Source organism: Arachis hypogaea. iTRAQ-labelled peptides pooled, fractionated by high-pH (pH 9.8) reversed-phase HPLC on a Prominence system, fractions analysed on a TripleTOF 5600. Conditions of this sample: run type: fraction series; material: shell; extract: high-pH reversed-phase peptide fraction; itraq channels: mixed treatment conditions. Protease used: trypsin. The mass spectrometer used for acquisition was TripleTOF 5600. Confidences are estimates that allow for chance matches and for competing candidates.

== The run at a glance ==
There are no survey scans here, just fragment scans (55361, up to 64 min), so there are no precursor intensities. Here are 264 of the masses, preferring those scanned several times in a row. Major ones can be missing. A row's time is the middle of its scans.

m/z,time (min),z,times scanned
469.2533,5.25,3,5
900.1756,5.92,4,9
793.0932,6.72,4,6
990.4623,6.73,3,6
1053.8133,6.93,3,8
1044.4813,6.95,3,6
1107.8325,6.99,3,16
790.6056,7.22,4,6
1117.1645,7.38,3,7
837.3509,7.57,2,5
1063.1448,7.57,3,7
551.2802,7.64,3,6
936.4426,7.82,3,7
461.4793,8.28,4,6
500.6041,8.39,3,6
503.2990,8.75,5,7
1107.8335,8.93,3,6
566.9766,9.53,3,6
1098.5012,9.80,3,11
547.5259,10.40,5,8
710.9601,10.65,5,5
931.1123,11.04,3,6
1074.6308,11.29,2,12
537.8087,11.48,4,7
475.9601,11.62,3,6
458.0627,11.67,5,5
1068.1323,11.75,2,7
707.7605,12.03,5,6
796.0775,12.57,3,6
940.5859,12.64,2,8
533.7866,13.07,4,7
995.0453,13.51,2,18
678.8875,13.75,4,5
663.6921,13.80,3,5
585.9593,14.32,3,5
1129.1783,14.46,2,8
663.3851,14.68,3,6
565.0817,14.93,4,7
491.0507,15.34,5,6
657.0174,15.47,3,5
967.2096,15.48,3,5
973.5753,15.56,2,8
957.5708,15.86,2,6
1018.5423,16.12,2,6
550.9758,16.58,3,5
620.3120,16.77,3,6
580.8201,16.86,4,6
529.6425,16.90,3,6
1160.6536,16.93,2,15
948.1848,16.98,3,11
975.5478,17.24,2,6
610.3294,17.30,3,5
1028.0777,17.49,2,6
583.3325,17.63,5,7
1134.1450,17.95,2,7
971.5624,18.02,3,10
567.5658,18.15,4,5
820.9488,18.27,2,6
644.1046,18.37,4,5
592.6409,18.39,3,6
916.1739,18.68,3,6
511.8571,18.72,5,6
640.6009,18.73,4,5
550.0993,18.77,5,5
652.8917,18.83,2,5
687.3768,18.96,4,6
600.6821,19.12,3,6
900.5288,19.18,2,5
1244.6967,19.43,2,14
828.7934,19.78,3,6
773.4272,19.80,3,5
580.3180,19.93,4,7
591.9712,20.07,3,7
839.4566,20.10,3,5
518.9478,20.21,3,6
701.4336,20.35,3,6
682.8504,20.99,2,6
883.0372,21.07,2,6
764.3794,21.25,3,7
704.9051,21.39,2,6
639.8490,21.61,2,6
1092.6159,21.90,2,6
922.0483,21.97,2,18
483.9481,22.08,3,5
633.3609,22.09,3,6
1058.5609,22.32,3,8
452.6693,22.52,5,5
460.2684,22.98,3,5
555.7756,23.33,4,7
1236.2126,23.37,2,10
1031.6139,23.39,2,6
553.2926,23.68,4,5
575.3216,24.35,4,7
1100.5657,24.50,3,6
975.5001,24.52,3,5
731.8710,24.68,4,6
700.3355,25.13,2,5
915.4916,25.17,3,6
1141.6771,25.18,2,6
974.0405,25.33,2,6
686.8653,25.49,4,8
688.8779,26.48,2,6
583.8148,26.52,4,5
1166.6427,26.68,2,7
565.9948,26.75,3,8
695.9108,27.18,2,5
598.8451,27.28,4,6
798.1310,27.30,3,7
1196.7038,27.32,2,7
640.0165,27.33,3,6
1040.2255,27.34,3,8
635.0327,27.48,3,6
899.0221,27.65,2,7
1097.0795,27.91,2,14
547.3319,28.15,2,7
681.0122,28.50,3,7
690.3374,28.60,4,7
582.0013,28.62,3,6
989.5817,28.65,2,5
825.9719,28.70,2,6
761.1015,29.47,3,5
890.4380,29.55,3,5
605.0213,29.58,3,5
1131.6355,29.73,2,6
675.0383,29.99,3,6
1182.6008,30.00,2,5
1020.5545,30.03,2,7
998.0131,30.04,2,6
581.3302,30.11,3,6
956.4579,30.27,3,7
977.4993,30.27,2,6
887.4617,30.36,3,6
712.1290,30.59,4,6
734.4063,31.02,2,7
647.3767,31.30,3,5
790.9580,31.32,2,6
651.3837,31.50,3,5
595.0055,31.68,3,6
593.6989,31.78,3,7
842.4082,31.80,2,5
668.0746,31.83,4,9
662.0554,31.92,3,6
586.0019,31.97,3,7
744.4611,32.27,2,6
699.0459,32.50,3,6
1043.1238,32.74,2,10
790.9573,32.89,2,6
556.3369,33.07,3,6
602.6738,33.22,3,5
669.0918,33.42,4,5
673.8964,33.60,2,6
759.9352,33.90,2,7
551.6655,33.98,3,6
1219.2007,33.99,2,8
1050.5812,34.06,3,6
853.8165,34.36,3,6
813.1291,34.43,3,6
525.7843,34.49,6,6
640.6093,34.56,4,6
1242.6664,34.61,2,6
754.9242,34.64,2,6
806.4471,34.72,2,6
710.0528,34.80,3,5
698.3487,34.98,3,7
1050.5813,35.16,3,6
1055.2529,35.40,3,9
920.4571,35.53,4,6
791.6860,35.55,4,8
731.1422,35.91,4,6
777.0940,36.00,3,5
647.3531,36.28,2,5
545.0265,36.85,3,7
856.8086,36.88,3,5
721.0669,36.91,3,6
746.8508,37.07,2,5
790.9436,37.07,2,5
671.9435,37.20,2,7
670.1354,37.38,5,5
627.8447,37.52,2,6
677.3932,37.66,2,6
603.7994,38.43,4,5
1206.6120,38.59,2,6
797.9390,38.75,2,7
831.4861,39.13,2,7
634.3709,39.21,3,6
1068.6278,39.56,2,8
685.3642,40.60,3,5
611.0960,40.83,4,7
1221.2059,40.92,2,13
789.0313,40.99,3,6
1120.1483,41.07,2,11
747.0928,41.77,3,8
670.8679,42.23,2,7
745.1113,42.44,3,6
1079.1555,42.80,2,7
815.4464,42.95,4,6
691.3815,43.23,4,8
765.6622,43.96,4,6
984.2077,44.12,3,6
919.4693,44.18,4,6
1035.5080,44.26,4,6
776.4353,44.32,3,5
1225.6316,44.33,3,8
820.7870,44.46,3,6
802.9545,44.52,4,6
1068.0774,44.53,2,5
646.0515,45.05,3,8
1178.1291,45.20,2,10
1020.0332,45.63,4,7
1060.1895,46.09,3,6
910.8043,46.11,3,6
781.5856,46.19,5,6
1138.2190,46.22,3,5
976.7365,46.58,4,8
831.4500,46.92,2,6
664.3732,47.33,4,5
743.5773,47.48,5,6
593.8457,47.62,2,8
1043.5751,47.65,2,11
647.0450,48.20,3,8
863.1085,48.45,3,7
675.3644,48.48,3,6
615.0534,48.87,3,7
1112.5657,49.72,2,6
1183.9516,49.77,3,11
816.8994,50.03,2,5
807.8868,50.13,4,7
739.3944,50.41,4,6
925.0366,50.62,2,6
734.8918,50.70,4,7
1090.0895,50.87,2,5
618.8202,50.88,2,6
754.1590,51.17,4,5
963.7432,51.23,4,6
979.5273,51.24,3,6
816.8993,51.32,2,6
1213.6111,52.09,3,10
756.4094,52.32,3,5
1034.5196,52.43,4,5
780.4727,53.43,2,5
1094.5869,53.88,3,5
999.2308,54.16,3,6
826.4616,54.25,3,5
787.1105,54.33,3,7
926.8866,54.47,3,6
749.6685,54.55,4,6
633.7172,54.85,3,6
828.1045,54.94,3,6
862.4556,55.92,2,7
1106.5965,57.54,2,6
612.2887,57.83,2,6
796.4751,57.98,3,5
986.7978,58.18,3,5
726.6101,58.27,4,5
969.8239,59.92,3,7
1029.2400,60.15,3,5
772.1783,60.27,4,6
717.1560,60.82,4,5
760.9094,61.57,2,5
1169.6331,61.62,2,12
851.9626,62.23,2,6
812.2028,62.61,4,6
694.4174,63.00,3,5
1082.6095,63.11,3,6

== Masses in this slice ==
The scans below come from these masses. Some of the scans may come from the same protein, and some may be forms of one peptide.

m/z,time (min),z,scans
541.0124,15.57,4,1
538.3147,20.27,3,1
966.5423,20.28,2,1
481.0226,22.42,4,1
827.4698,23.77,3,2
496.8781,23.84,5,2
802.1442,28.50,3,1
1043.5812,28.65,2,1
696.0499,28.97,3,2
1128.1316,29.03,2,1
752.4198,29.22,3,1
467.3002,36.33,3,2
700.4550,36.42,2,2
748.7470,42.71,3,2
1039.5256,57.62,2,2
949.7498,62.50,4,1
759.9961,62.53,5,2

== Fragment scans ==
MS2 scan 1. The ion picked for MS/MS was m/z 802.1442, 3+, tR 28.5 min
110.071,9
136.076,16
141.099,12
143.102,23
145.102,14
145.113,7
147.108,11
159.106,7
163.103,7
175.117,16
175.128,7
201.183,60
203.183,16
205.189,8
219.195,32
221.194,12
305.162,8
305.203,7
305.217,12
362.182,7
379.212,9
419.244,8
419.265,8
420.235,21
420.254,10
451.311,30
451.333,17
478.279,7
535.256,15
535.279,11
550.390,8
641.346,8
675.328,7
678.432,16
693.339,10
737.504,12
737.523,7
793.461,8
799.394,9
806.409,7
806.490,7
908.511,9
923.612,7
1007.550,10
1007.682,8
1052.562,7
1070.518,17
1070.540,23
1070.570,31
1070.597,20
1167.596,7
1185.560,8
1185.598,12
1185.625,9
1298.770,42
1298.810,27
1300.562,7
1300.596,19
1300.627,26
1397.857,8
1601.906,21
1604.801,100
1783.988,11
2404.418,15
Marked peaks:
- y1, 451.311
- y2, 550.390
- y4, 678.432
- b1, 737.504
- y5, 793.461
- b9 2+, 806.490
- y6, 908.511
- b3, 923.612
- y7, 1007.550
- b6, 1298.810
- b7, 1397.857
- b11, 1783.988
- precursor, 2404.418
Candidate: (itraq8)-K(itraq8)VSLFDVVDDGAVK(itraq8)
Certainty: 0.99

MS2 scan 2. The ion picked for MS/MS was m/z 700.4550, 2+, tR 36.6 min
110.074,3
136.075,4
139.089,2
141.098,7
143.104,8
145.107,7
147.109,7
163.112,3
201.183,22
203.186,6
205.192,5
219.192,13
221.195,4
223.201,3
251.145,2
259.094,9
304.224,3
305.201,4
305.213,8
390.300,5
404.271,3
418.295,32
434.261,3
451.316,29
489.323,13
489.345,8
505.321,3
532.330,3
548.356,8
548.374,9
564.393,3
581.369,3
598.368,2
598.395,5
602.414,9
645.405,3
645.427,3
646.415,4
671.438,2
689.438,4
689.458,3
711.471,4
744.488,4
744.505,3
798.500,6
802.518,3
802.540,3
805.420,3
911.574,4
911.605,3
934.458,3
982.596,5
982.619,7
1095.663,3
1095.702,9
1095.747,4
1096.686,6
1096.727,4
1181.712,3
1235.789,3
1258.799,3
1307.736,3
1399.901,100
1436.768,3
Marked peaks:
- tag ion, 305.213
- a1, 390.300
- b1, 418.295
- y1, 451.316
- y2-NH3, 581.369
- y2, 598.395
- b3, 602.414
- b4-H2O, 671.438
- b4, 689.458
- y3, 711.471
- y4, 798.500
- b5, 802.540
- y5, 911.574
- y6, 982.619
- precursor, 1399.901
Candidate: (itraq8)-LALSLFK(itraq8)
Certainty: 0.99

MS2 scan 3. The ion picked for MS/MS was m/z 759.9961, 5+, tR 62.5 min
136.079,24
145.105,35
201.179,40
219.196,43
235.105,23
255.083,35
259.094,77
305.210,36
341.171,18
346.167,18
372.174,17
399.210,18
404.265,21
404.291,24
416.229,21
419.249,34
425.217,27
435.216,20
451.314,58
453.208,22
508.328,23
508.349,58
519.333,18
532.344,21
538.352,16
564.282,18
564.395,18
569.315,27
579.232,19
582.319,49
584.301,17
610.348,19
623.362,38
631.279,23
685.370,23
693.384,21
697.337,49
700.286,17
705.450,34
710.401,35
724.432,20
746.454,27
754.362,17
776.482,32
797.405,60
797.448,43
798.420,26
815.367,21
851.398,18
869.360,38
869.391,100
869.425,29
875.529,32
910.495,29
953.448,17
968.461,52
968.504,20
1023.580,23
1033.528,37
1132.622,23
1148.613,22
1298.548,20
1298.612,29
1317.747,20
Marked peaks:
- tag ion, 305.210
- y5 2+, 399.210
- b1, 419.249
- y1, 451.314
- y2, 508.349
- b2, 582.319
- y3, 623.362
- y4-NH3, 693.384
- b3, 697.337
- y4, 710.401
- b4, 754.362
- y13-H2O 2+, 797.448
- b5-H2O, 851.398
- b5, 869.391
- y6, 910.495
- b6, 968.461
- y7, 1023.580
- b9, 1298.548
Candidate: (itraq8)-NYDGDVQSDLLAQGFGSLGLMTSVLLSSDGK(itraq8)
Certainty: 0.90

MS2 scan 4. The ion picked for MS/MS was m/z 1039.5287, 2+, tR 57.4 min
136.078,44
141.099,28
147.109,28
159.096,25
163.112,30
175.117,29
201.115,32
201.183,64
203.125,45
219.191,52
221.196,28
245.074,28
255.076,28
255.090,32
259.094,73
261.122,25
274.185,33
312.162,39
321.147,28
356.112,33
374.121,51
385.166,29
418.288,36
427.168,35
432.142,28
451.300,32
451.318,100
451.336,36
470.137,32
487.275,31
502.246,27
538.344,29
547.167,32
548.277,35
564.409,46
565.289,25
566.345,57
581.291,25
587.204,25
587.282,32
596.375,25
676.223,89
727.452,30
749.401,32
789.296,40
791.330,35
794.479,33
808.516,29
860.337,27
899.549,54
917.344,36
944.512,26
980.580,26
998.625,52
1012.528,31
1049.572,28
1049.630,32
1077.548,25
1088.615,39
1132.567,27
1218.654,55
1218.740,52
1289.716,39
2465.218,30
Marked peaks:
- immonium Y, 136.078
- int EED, 374.121
- b3, 432.142
- y1, 451.318
- b4, 547.167
- y2, 564.409
- b5, 676.223
- y3, 727.452
- b6, 789.296
- b7, 860.337
- y5, 899.549
- b8, 917.344
- y6, 998.625
- y9, 1289.716
Candidate: (ac)-MEEDEIAGYVTAYLK(itraq8)
Certainty: 0.99

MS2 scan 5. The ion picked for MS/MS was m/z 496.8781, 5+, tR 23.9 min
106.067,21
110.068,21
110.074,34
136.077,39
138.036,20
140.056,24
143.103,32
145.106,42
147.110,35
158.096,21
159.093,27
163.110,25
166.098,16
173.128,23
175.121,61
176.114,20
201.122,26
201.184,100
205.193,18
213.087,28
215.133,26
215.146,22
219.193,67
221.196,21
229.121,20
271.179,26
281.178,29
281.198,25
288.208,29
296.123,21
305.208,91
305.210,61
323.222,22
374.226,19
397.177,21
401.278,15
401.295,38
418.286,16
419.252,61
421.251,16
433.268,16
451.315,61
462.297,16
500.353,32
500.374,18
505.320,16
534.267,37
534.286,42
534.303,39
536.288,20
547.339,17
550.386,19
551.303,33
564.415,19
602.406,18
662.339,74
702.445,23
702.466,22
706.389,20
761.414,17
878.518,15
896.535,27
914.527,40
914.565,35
Marked peaks:
- y1, 175.121
- y2-NH3, 271.179
- y2, 288.208
- tag ion, 305.210
- y3, 401.295
- b1, 419.252
- y4, 500.353
- b2, 534.286
- b3, 662.339
- y6, 702.445
- b4, 761.414
- y8-H2O, 896.535
- y8, 914.527
Candidate: (itraq8)-NDQVELMK(itraq8)PDTTVILR
Certainty: 0.99

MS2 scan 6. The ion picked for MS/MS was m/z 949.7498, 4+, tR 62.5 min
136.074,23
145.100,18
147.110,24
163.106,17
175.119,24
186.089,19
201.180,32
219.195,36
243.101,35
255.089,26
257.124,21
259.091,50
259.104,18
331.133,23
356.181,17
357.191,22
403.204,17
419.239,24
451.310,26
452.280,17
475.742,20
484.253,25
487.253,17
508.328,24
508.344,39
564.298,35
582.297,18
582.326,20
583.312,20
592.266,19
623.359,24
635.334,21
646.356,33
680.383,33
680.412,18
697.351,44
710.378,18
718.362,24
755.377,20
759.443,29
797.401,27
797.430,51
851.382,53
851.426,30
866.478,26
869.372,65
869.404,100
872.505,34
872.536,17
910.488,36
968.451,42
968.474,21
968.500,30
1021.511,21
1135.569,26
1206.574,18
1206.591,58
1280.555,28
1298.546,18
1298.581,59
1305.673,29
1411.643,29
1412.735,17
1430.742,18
Same neutral mass as scan 3, at another charge and at about the same time. Shared peaks include scan 3's b2, b3, b5, b6, y1, y2 and y3.
Marked peaks:
- immonium Y, 136.074
- int AQG, 257.124
- int GLMT, 403.204
- y1, 451.310
- y2, 508.344
- b2-H2O, 564.298
- b2, 582.326
- y3, 623.359
- b3, 697.351
- y5, 797.430
- b5-H2O, 851.382
- b5, 869.404
- b6, 968.474
- b9-H2O, 1280.555
- b9, 1298.581
- b10, 1411.643
Candidate: (itraq8)-NYDGDVQSDLLAQGFGSLGLMTSVLLSSDGK(itraq8)
Certainty: 0.90

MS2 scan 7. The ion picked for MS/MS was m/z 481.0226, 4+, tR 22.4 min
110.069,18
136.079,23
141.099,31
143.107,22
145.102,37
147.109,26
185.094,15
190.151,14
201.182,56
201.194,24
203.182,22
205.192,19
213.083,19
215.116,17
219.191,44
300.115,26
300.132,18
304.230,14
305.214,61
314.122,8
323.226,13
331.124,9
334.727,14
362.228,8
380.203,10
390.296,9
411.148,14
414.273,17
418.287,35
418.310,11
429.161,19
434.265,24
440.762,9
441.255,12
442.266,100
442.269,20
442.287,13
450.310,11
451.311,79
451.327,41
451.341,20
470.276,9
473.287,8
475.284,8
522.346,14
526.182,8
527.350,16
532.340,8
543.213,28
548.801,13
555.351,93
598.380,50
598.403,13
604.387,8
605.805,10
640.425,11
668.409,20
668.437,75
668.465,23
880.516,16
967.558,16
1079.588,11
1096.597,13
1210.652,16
Marked peaks:
- immonium H, 110.069
- tag ion, 305.214
- int SEN, 331.124
- b3 2+, 334.727
- a1, 414.273
- int PDSE, 429.161
- b5 2+, 440.762
- b1, 442.269
- y1, 451.311
- b7 2+, 548.801
- b2, 555.351
- y2, 598.380
- b3, 668.437
- b5, 880.516
- b6, 967.558
- b7, 1096.597
- b8, 1210.652
Candidate: (itraq8)-HLLPDSENIFK(itraq8)
Certainty: 0.99

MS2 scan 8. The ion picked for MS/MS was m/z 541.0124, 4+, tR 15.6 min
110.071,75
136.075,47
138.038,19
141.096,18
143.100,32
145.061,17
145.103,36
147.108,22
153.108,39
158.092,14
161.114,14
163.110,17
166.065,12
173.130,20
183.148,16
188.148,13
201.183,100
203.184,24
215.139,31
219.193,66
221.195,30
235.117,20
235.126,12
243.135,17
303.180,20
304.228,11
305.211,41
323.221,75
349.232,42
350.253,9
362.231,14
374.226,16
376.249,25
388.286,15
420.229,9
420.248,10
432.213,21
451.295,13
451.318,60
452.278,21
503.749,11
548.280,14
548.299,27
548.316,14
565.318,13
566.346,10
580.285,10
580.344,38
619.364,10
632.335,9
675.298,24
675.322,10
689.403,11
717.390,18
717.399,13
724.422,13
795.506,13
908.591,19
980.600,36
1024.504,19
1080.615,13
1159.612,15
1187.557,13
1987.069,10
Marked peaks:
- immonium H, 110.071
- immonium Y, 136.075
- y1-NH3, 158.092
- y3, 303.180
- tag ion, 305.211
- y4, 432.213
- b1, 452.278
- b6-H2O 2+, 503.749
- b2, 580.344
- y6, 675.298
- a3, 689.403
- b3, 717.399
- b6, 1024.504
- b7, 1187.557
Candidate: (itraq8)-FQHYSGYVTVNEEAGR
Certainty: 0.99

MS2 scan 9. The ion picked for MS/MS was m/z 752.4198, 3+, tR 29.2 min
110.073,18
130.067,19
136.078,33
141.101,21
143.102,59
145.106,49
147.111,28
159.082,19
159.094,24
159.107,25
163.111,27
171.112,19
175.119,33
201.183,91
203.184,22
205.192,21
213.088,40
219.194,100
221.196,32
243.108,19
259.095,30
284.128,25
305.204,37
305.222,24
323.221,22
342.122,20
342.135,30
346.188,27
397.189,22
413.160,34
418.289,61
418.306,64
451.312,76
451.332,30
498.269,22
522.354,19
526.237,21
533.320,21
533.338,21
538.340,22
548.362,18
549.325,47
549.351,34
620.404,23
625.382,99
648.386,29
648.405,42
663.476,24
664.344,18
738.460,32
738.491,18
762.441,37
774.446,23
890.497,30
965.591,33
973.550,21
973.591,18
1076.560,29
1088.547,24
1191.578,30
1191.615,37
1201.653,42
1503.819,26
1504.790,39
Marked peaks:
- b1, 418.289
- y1, 451.312
- y2, 538.340
- b2, 549.325
- a3, 620.404
- y3, 625.382
- b3, 648.405
- y4, 738.460
- b4, 762.441
- b5, 890.497
- y7, 965.591
- b7, 1076.560
- b8, 1191.615
Candidate: (itraq8)-IMVNQADDVGGIISSK(itraq8)
Certainty: 0.99

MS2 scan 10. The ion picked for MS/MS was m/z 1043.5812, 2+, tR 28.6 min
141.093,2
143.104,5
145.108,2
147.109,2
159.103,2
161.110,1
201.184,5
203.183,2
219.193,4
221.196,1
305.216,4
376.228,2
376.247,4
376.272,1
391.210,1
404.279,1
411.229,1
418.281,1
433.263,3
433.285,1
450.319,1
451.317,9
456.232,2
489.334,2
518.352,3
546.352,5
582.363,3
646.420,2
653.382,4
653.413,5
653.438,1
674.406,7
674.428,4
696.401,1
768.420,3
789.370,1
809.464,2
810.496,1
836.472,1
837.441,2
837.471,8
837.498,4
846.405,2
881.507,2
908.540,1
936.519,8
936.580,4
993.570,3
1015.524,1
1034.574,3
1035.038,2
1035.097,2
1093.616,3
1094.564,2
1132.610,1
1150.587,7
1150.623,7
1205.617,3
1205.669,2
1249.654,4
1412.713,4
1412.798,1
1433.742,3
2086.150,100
Marked peaks:
- b1, 376.247
- b2, 433.263
- y1, 451.317
- a3, 518.352
- b3, 546.352
- y2, 582.363
- a4, 646.420
- y3, 653.382
- b4, 674.406
- y4, 768.420
- b5, 837.471
- y5, 881.507
- b7, 993.570
- precursor-H2O 2+, 1034.574
- precursor-NH3 2+, 1035.038
- y8-H2O, 1132.610
- y8, 1150.623
- b9, 1205.669
- y9, 1249.654
- y10, 1412.713
- b11, 1433.742
Candidate: (itraq8)-AGLQYVGPDLDAMK(itraq8)
Certainty: 0.99

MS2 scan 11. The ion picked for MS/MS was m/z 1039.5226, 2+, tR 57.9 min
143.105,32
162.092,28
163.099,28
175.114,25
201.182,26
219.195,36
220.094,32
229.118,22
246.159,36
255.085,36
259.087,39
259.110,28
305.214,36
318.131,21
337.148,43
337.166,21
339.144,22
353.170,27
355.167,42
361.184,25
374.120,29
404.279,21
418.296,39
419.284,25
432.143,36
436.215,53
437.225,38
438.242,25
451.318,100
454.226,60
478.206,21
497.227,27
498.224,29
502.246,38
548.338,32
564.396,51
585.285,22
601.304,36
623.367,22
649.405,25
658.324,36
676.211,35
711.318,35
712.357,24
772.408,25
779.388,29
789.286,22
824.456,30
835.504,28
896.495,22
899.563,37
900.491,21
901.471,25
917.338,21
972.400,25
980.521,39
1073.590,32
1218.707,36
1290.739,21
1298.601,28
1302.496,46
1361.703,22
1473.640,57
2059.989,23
The same precursor as scan 4 and at about the same time. The peaks in common include scan 4's b3, b5, b6, b8, y1, y2 and y5.
Marked peaks:
- tag ion, 305.214
- b3, 432.143
- y1, 451.318
- y2, 564.396
- b5, 676.211
- b6, 789.286
- y5, 899.563
- b8, 917.338
- y8, 1218.707
Candidate: (ac)-MEEDEIAGYVTAYLK(itraq8)
Certainty: 0.99

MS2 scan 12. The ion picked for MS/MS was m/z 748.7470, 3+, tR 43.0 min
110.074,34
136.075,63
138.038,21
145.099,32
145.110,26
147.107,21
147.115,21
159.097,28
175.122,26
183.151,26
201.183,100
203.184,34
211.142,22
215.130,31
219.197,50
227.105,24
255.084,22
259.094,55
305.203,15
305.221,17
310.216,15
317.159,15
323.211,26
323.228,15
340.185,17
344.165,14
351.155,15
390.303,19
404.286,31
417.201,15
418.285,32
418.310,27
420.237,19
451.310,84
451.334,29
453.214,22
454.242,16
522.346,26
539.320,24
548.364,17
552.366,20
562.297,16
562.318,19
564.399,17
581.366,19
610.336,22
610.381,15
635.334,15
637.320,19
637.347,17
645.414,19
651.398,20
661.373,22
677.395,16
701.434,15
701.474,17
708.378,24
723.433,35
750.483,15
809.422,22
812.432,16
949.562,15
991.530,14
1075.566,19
Marked peaks:
- immonium H, 110.074
- b4 2+, 227.105
- y1, 451.310
- b4, 453.214
- y2, 522.346
- b6, 637.320
- y3, 651.398
- b7, 708.378
- b8, 809.422
Candidate: (ac)-ATTHLAATTESLALAVEAK(itraq8)
Certainty: 0.90

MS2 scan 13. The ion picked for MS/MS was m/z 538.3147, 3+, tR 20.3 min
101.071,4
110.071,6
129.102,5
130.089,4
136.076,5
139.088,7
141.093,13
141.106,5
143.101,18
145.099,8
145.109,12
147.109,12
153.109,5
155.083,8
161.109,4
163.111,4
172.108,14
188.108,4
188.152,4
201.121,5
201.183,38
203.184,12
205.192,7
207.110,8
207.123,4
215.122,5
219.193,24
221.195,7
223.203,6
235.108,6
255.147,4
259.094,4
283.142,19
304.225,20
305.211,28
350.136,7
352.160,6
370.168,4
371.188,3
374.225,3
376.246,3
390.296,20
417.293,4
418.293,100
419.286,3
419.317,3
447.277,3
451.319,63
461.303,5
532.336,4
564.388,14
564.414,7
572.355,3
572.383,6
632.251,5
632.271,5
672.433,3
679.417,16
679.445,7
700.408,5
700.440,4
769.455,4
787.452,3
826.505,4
Marked peaks:
- immonium Q, 101.071
- int PGQ, 283.142
- tag ion, 305.211
- int SFD, 350.136
- a1, 390.296
- b1, 418.293
- y1, 451.319
- y2, 564.414
- int PGQSFD, 632.271
- a4, 672.433
- y3, 679.417
- b4, 700.440
- b5-H2O, 769.455
- b5, 787.452
- y4, 826.505
Candidate: (itraq8)-LPGQSFDIK(itraq8)
Certainty: 0.80
Not ruled out: something unlisted - 0.20

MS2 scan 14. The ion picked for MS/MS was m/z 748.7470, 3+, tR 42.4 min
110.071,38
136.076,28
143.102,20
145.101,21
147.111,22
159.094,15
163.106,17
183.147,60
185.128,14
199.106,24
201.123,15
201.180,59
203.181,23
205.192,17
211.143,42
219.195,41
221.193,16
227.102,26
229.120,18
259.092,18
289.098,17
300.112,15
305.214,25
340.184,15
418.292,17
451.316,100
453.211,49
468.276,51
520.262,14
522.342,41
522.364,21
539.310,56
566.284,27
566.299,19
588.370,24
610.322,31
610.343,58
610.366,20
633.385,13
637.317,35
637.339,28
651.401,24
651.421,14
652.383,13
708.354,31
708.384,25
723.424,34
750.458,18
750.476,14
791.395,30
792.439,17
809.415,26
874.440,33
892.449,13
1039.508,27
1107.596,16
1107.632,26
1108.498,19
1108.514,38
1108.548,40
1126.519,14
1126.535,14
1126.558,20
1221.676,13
Same precursor as scan 12. The peaks in common include that scan's b4, b8, y1 and y3.
Marked peaks:
- immonium H, 110.071
- tag ion, 305.214
- y1, 451.316
- b4, 453.211
- b10 2+, 520.262
- y2, 522.364
- b5, 566.299
- y3-H2O, 633.385
- b6, 637.339
- y3, 651.401
- b7, 708.354
- y4, 750.458
- b8-H2O, 791.395
- b8, 809.415
- b9-H2O, 892.449
- b10, 1039.508
- b11-H2O, 1108.514
- b11, 1126.535
Candidate: (ac)-ATTHLAATTESLALAVEAK(itraq8)
Certainty: 0.99

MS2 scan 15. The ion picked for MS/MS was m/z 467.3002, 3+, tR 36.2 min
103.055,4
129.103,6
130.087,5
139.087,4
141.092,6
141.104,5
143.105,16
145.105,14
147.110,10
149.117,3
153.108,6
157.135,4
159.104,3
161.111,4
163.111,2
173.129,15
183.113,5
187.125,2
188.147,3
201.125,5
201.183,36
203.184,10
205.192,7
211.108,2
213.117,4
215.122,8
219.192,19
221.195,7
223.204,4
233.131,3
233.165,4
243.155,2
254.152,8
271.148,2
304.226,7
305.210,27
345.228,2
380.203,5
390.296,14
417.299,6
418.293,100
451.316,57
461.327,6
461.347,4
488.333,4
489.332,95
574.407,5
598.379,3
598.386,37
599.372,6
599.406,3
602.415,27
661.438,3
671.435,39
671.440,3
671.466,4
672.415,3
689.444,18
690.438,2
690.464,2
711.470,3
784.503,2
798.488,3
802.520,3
Same neutral mass as scan 2, at another charge and at about the same time. Shared peaks include scan 2's b1, b3, b4, y1, y2, y3 and y4.
Marked peaks:
- tag ion, 305.210
- a1, 390.296
- b1, 418.293
- y1, 451.316
- b2, 489.332
- y2, 598.386
- b3, 602.415
- b4-H2O, 671.440
- b4, 689.444
- y3, 711.470
- y4, 798.488
- b5, 802.520
Candidate: (itraq8)-LALSLFK(itraq8)
Certainty: 0.99

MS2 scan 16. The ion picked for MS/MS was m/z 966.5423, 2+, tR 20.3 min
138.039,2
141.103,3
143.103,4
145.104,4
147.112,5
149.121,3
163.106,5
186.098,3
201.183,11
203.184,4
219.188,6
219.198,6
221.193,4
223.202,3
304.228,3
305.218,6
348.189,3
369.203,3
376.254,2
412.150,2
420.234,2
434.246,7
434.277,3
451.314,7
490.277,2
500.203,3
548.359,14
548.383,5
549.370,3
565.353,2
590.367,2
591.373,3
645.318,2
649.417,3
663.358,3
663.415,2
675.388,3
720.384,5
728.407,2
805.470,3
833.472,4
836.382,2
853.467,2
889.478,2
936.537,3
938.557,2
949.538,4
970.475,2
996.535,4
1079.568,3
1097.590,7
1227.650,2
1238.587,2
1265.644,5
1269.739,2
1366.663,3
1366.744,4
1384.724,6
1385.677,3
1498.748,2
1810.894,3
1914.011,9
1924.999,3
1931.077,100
Marked peaks:
- y1, 451.314
- y3, 649.417
- b3, 663.358
- b4, 720.384
- a5, 805.470
- b5, 833.472
- y5, 936.537
- b6, 996.535
- b7-H2O, 1079.568
- b7, 1097.590
- b8-H2O, 1265.644
- y8, 1269.739
- b9, 1384.724
Candidate: (itraq8)-ETQGLYTWTPK(itraq8)
Certainty: 0.90

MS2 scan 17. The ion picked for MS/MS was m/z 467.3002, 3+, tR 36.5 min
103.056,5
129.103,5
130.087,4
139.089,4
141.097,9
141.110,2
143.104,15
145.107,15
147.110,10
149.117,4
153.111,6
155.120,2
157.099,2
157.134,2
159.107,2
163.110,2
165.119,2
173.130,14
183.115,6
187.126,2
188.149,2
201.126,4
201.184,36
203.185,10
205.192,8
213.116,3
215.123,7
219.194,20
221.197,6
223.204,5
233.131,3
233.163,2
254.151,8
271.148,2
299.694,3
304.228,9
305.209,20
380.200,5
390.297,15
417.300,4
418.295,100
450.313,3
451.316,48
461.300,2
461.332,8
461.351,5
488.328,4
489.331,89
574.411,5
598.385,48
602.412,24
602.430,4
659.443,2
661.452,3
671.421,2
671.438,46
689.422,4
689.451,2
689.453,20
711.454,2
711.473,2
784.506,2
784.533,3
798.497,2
The same precursor as scan 15 and at about the same time. The peaks in common include that scan's b1, b2, b3, b4, y1, y2, y3 and y4.
Marked peaks:
- y2 2+, 299.694
- tag ion, 305.209
- a1, 390.297
- b1, 418.295
- y1, 451.316
- precursor-H2O 3+, 461.300
- a2, 461.332
- b2, 489.331
- a3, 574.411
- y2, 598.385
- b3, 602.412
- a4, 661.452
- b4-H2O, 671.438
- b4, 689.451
- y3, 711.473
- b5-H2O, 784.533
- y4, 798.497
Candidate: (itraq8)-LALSLFK(itraq8)
Certainty: 0.99

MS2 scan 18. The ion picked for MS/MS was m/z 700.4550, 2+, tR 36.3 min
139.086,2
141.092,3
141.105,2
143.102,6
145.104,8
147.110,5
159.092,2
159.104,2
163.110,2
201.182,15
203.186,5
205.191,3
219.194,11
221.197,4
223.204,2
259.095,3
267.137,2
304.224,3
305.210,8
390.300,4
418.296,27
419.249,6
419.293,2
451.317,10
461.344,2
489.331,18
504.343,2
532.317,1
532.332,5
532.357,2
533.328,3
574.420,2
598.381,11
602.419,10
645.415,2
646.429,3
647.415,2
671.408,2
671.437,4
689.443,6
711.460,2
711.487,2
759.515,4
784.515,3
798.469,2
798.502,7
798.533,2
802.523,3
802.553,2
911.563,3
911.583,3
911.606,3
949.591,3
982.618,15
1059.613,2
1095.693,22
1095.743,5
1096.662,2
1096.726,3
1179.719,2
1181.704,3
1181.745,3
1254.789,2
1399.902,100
The same precursor as scan 2 and at about the same time. Shared peaks include scan 2's b4, b5, y1, y2, y3, y4, y5 and y6.
Marked peaks:
- tag ion, 305.210
- a1, 390.300
- b1, 418.296
- y1, 451.317
- a2, 461.344
- b2, 489.331
- a3, 574.420
- y2, 598.381
- b3, 602.419
- b4-H2O, 671.437
- b4, 689.443
- y3, 711.460
- b5-H2O, 784.515
- y4, 798.502
- b5, 802.523
- y5, 911.583
- b6, 949.591
- y6, 982.618
- precursor, 1399.902
Candidate: (itraq8)-LALSLFK(itraq8)
Certainty: 0.99

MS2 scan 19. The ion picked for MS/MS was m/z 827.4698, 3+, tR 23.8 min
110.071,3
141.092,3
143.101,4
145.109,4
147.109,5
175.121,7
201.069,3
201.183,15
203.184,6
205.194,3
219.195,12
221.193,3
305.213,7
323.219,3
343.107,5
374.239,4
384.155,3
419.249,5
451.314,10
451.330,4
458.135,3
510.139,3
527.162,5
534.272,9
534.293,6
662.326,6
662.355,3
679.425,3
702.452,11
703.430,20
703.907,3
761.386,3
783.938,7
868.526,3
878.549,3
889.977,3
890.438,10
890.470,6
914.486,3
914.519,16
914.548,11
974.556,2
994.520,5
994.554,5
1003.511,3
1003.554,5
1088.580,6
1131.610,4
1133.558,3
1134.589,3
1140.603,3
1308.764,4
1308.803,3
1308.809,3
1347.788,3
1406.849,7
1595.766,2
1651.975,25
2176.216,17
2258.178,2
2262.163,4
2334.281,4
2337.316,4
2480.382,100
The same neutral mass as scan 5, in a different charge state and at about the same time. Shared peaks include that scan's b1, b2, b3, y1, y6 and y8.
Marked peaks:
- y1, 175.121
- tag ion, 305.213
- b1, 419.249
- b2, 534.272
- b3, 662.326
- y6, 702.452
- b8 2+, 783.938
- b10 2+, 889.977
- b5, 890.438
- y8, 914.519
- b6, 1003.554
- b14-NH3 2+, 1088.580
- b7, 1134.589
- b14-NH3, 2176.216
- precursor, 2480.382
Candidate: (itraq8)-NDQVELMK(itraq8)PDTTVILR
Certainty: 0.99

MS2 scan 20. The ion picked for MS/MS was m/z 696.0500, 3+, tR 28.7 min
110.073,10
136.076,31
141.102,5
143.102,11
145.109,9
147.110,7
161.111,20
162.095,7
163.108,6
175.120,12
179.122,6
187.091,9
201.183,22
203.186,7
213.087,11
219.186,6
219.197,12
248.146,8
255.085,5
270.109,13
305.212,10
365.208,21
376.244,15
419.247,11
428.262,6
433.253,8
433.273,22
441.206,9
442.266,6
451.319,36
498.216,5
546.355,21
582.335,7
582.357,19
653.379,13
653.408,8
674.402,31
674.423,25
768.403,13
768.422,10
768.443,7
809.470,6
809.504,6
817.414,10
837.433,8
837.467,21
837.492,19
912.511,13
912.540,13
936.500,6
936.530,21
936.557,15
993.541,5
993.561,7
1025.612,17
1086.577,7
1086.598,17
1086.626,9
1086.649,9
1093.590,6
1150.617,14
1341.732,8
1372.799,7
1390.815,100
The same neutral mass as scan 10, at another charge and at about the same time. Recurring here: scan 10's b2, b3, b5, b7, y1, y2, y4 and y8.
Marked peaks:
- immonium Y, 136.076
- int GPD, 270.109
- tag ion, 305.212
- b1, 376.244
- b2, 433.273
- y1, 451.319
- b3, 546.355
- y2, 582.357
- y3, 653.408
- b4, 674.423
- y4, 768.422
- b5, 837.467
- b6, 936.557
- b7, 993.561
- y7, 1093.590
- y8, 1150.617
Candidate: (itraq8)-AGLQYVGPDLDAMK(itraq8)
Certainty: 0.99

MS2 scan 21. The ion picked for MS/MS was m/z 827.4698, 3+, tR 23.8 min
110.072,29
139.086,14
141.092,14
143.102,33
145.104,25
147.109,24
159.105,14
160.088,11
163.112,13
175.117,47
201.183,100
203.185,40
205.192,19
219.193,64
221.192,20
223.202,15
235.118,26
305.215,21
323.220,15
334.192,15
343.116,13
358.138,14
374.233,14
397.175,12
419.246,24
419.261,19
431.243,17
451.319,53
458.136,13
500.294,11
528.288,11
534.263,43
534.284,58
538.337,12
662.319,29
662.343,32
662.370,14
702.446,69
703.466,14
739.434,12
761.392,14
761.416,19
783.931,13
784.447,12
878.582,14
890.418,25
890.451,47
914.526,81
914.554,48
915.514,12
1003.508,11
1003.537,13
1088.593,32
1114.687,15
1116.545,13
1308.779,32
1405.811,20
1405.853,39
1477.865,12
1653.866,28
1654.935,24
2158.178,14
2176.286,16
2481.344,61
The same precursor as scan 19 and at about the same time. Recurring here: scan 19's b2, b5, b6, b8 2+, y1, y6 and y8.
Marked peaks:
- y1, 175.117
- tag ion, 305.215
- b1, 419.261
- b2, 534.284
- b3, 662.343
- y6, 702.446
- y10 2+, 739.434
- b4, 761.416
- b8 2+, 783.931
- b5, 890.451
- y8, 914.526
- b6, 1003.537
- b14-NH3 2+, 1088.593
- b7-H2O, 1116.545
- y10, 1477.865
Candidate: (itraq8)-NDQVELMK(itraq8)PDTTVILR
Certainty: 0.99

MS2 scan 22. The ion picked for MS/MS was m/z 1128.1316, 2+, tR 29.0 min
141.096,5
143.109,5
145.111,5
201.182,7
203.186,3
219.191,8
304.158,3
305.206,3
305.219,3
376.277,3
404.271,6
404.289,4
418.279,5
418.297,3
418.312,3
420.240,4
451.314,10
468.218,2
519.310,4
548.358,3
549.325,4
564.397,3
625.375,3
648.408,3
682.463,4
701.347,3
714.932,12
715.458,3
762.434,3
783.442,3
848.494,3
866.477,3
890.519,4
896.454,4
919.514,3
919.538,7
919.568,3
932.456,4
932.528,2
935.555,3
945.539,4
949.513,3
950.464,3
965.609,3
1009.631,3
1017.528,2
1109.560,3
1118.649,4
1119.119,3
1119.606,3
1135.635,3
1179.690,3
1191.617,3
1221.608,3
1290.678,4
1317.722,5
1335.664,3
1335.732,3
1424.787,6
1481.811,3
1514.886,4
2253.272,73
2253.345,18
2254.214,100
Same neutral mass as scan 9, in a different charge state and at about the same time. Shared peaks include scan 9's b1, b3, b4, b8, y1, y3 and y7.
Marked peaks:
- b1, 418.297
- y1, 451.314
- y3, 625.375
- b3, 648.408
- b4, 762.434
- b5, 890.519
- y7, 965.609
- precursor-H2O 2+, 1119.119
- precursor-NH3 2+, 1119.606
- y9, 1179.690
- b8, 1191.617
- b9, 1290.678
Candidate: (itraq8)-IMVNQADDVGGIISSK(itraq8)
Certainty: 0.90

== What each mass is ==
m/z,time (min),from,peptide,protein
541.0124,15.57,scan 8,(itraq8)-FQHYSGYVTVNEEAGR,Carboxypeptidase (A0A445EN51)
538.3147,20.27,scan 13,(itraq8)-LPGQSFDIK(itraq8) (uncertain),"Carboxypeptidase (A0A445EN51), if the peptide is right"
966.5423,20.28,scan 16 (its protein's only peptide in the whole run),(itraq8)-ETQGLYTWTPK(itraq8),Uncharacterized protein (A0A445AUZ9) (rests on one peptide)
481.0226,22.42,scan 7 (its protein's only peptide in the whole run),(itraq8)-HLLPDSENIFK(itraq8),Heat shock 70 kDa protein 8 (A0A444Z7K8) (rests on one peptide)
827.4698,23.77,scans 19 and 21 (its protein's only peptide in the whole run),(itraq8)-NDQVELMK(itraq8)PDTTVILR,Single-stranded DNA binding protein Ssb-like OB fold domain-containing protein (A0A444ZWE5) (rests on one peptide)
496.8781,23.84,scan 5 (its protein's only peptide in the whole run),(itraq8)-NDQVELMK(itraq8)PDTTVILR,Single-stranded DNA binding protein Ssb-like OB fold domain-containing protein (A0A444ZWE5) (rests on one peptide)
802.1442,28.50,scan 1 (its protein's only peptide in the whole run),(itraq8)-K(itraq8)VSLFDVVDDGAVK(itraq8),RNA helicase (A0A444YA51) (rests on one peptide)
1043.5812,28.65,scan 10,(itraq8)-AGLQYVGPDLDAMK(itraq8),PCI domain-containing protein (A0A445CDP4)
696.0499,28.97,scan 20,(itraq8)-AGLQYVGPDLDAMK(itraq8),PCI domain-containing protein (A0A445CDP4)
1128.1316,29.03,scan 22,(itraq8)-IMVNQADDVGGIISSK(itraq8),PCI domain-containing protein (A0A445CDP4)
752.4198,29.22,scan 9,(itraq8)-IMVNQADDVGGIISSK(itraq8),PCI domain-containing protein (A0A445CDP4)
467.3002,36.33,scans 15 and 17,(itraq8)-LALSLFK(itraq8),Carboxypeptidase (A0A445EN51)
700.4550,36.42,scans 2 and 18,(itraq8)-LALSLFK(itraq8),Carboxypeptidase (A0A445EN51)
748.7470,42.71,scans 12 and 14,(ac)-ATTHLAATTESLALAVEAK(itraq8),a variant or close relative of PCI domain-containing protein (A0A445CDP4)
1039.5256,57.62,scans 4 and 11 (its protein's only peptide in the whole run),(ac)-MEEDEIAGYVTAYLK(itraq8),TFIID subunit TAF5 NTD2 domain-containing protein (A0A444X5Y7) (rests on one peptide)
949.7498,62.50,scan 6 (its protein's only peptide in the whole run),(itraq8)-NYDGDVQSDLLAQGFGSLGLMTSVLLSSDGK(itraq8),Isocitrate dehydrogenase [NADP] (A0A444YZ62) (rests on one peptide)
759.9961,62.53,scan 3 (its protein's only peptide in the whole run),(itraq8)-NYDGDVQSDLLAQGFGSLGLMTSVLLSSDGK(itraq8),Isocitrate dehydrogenase [NADP] (A0A444YZ62) (rests on one peptide)

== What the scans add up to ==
- Scans 2, 8, 15, 17 and 18: 2 peptides of Carboxypeptidase (Ahy_A01g001402, A0A445EN51). These scans cover residues 47-62 and 443-449 of its 466 residues. Scan 13 may belong here too.
- Scans 9, 10, 12, 14, 20 and 22: 3 peptides of PCI domain-containing protein (Ahy_A07g035350, A0A445CDP4) or of its close relatives.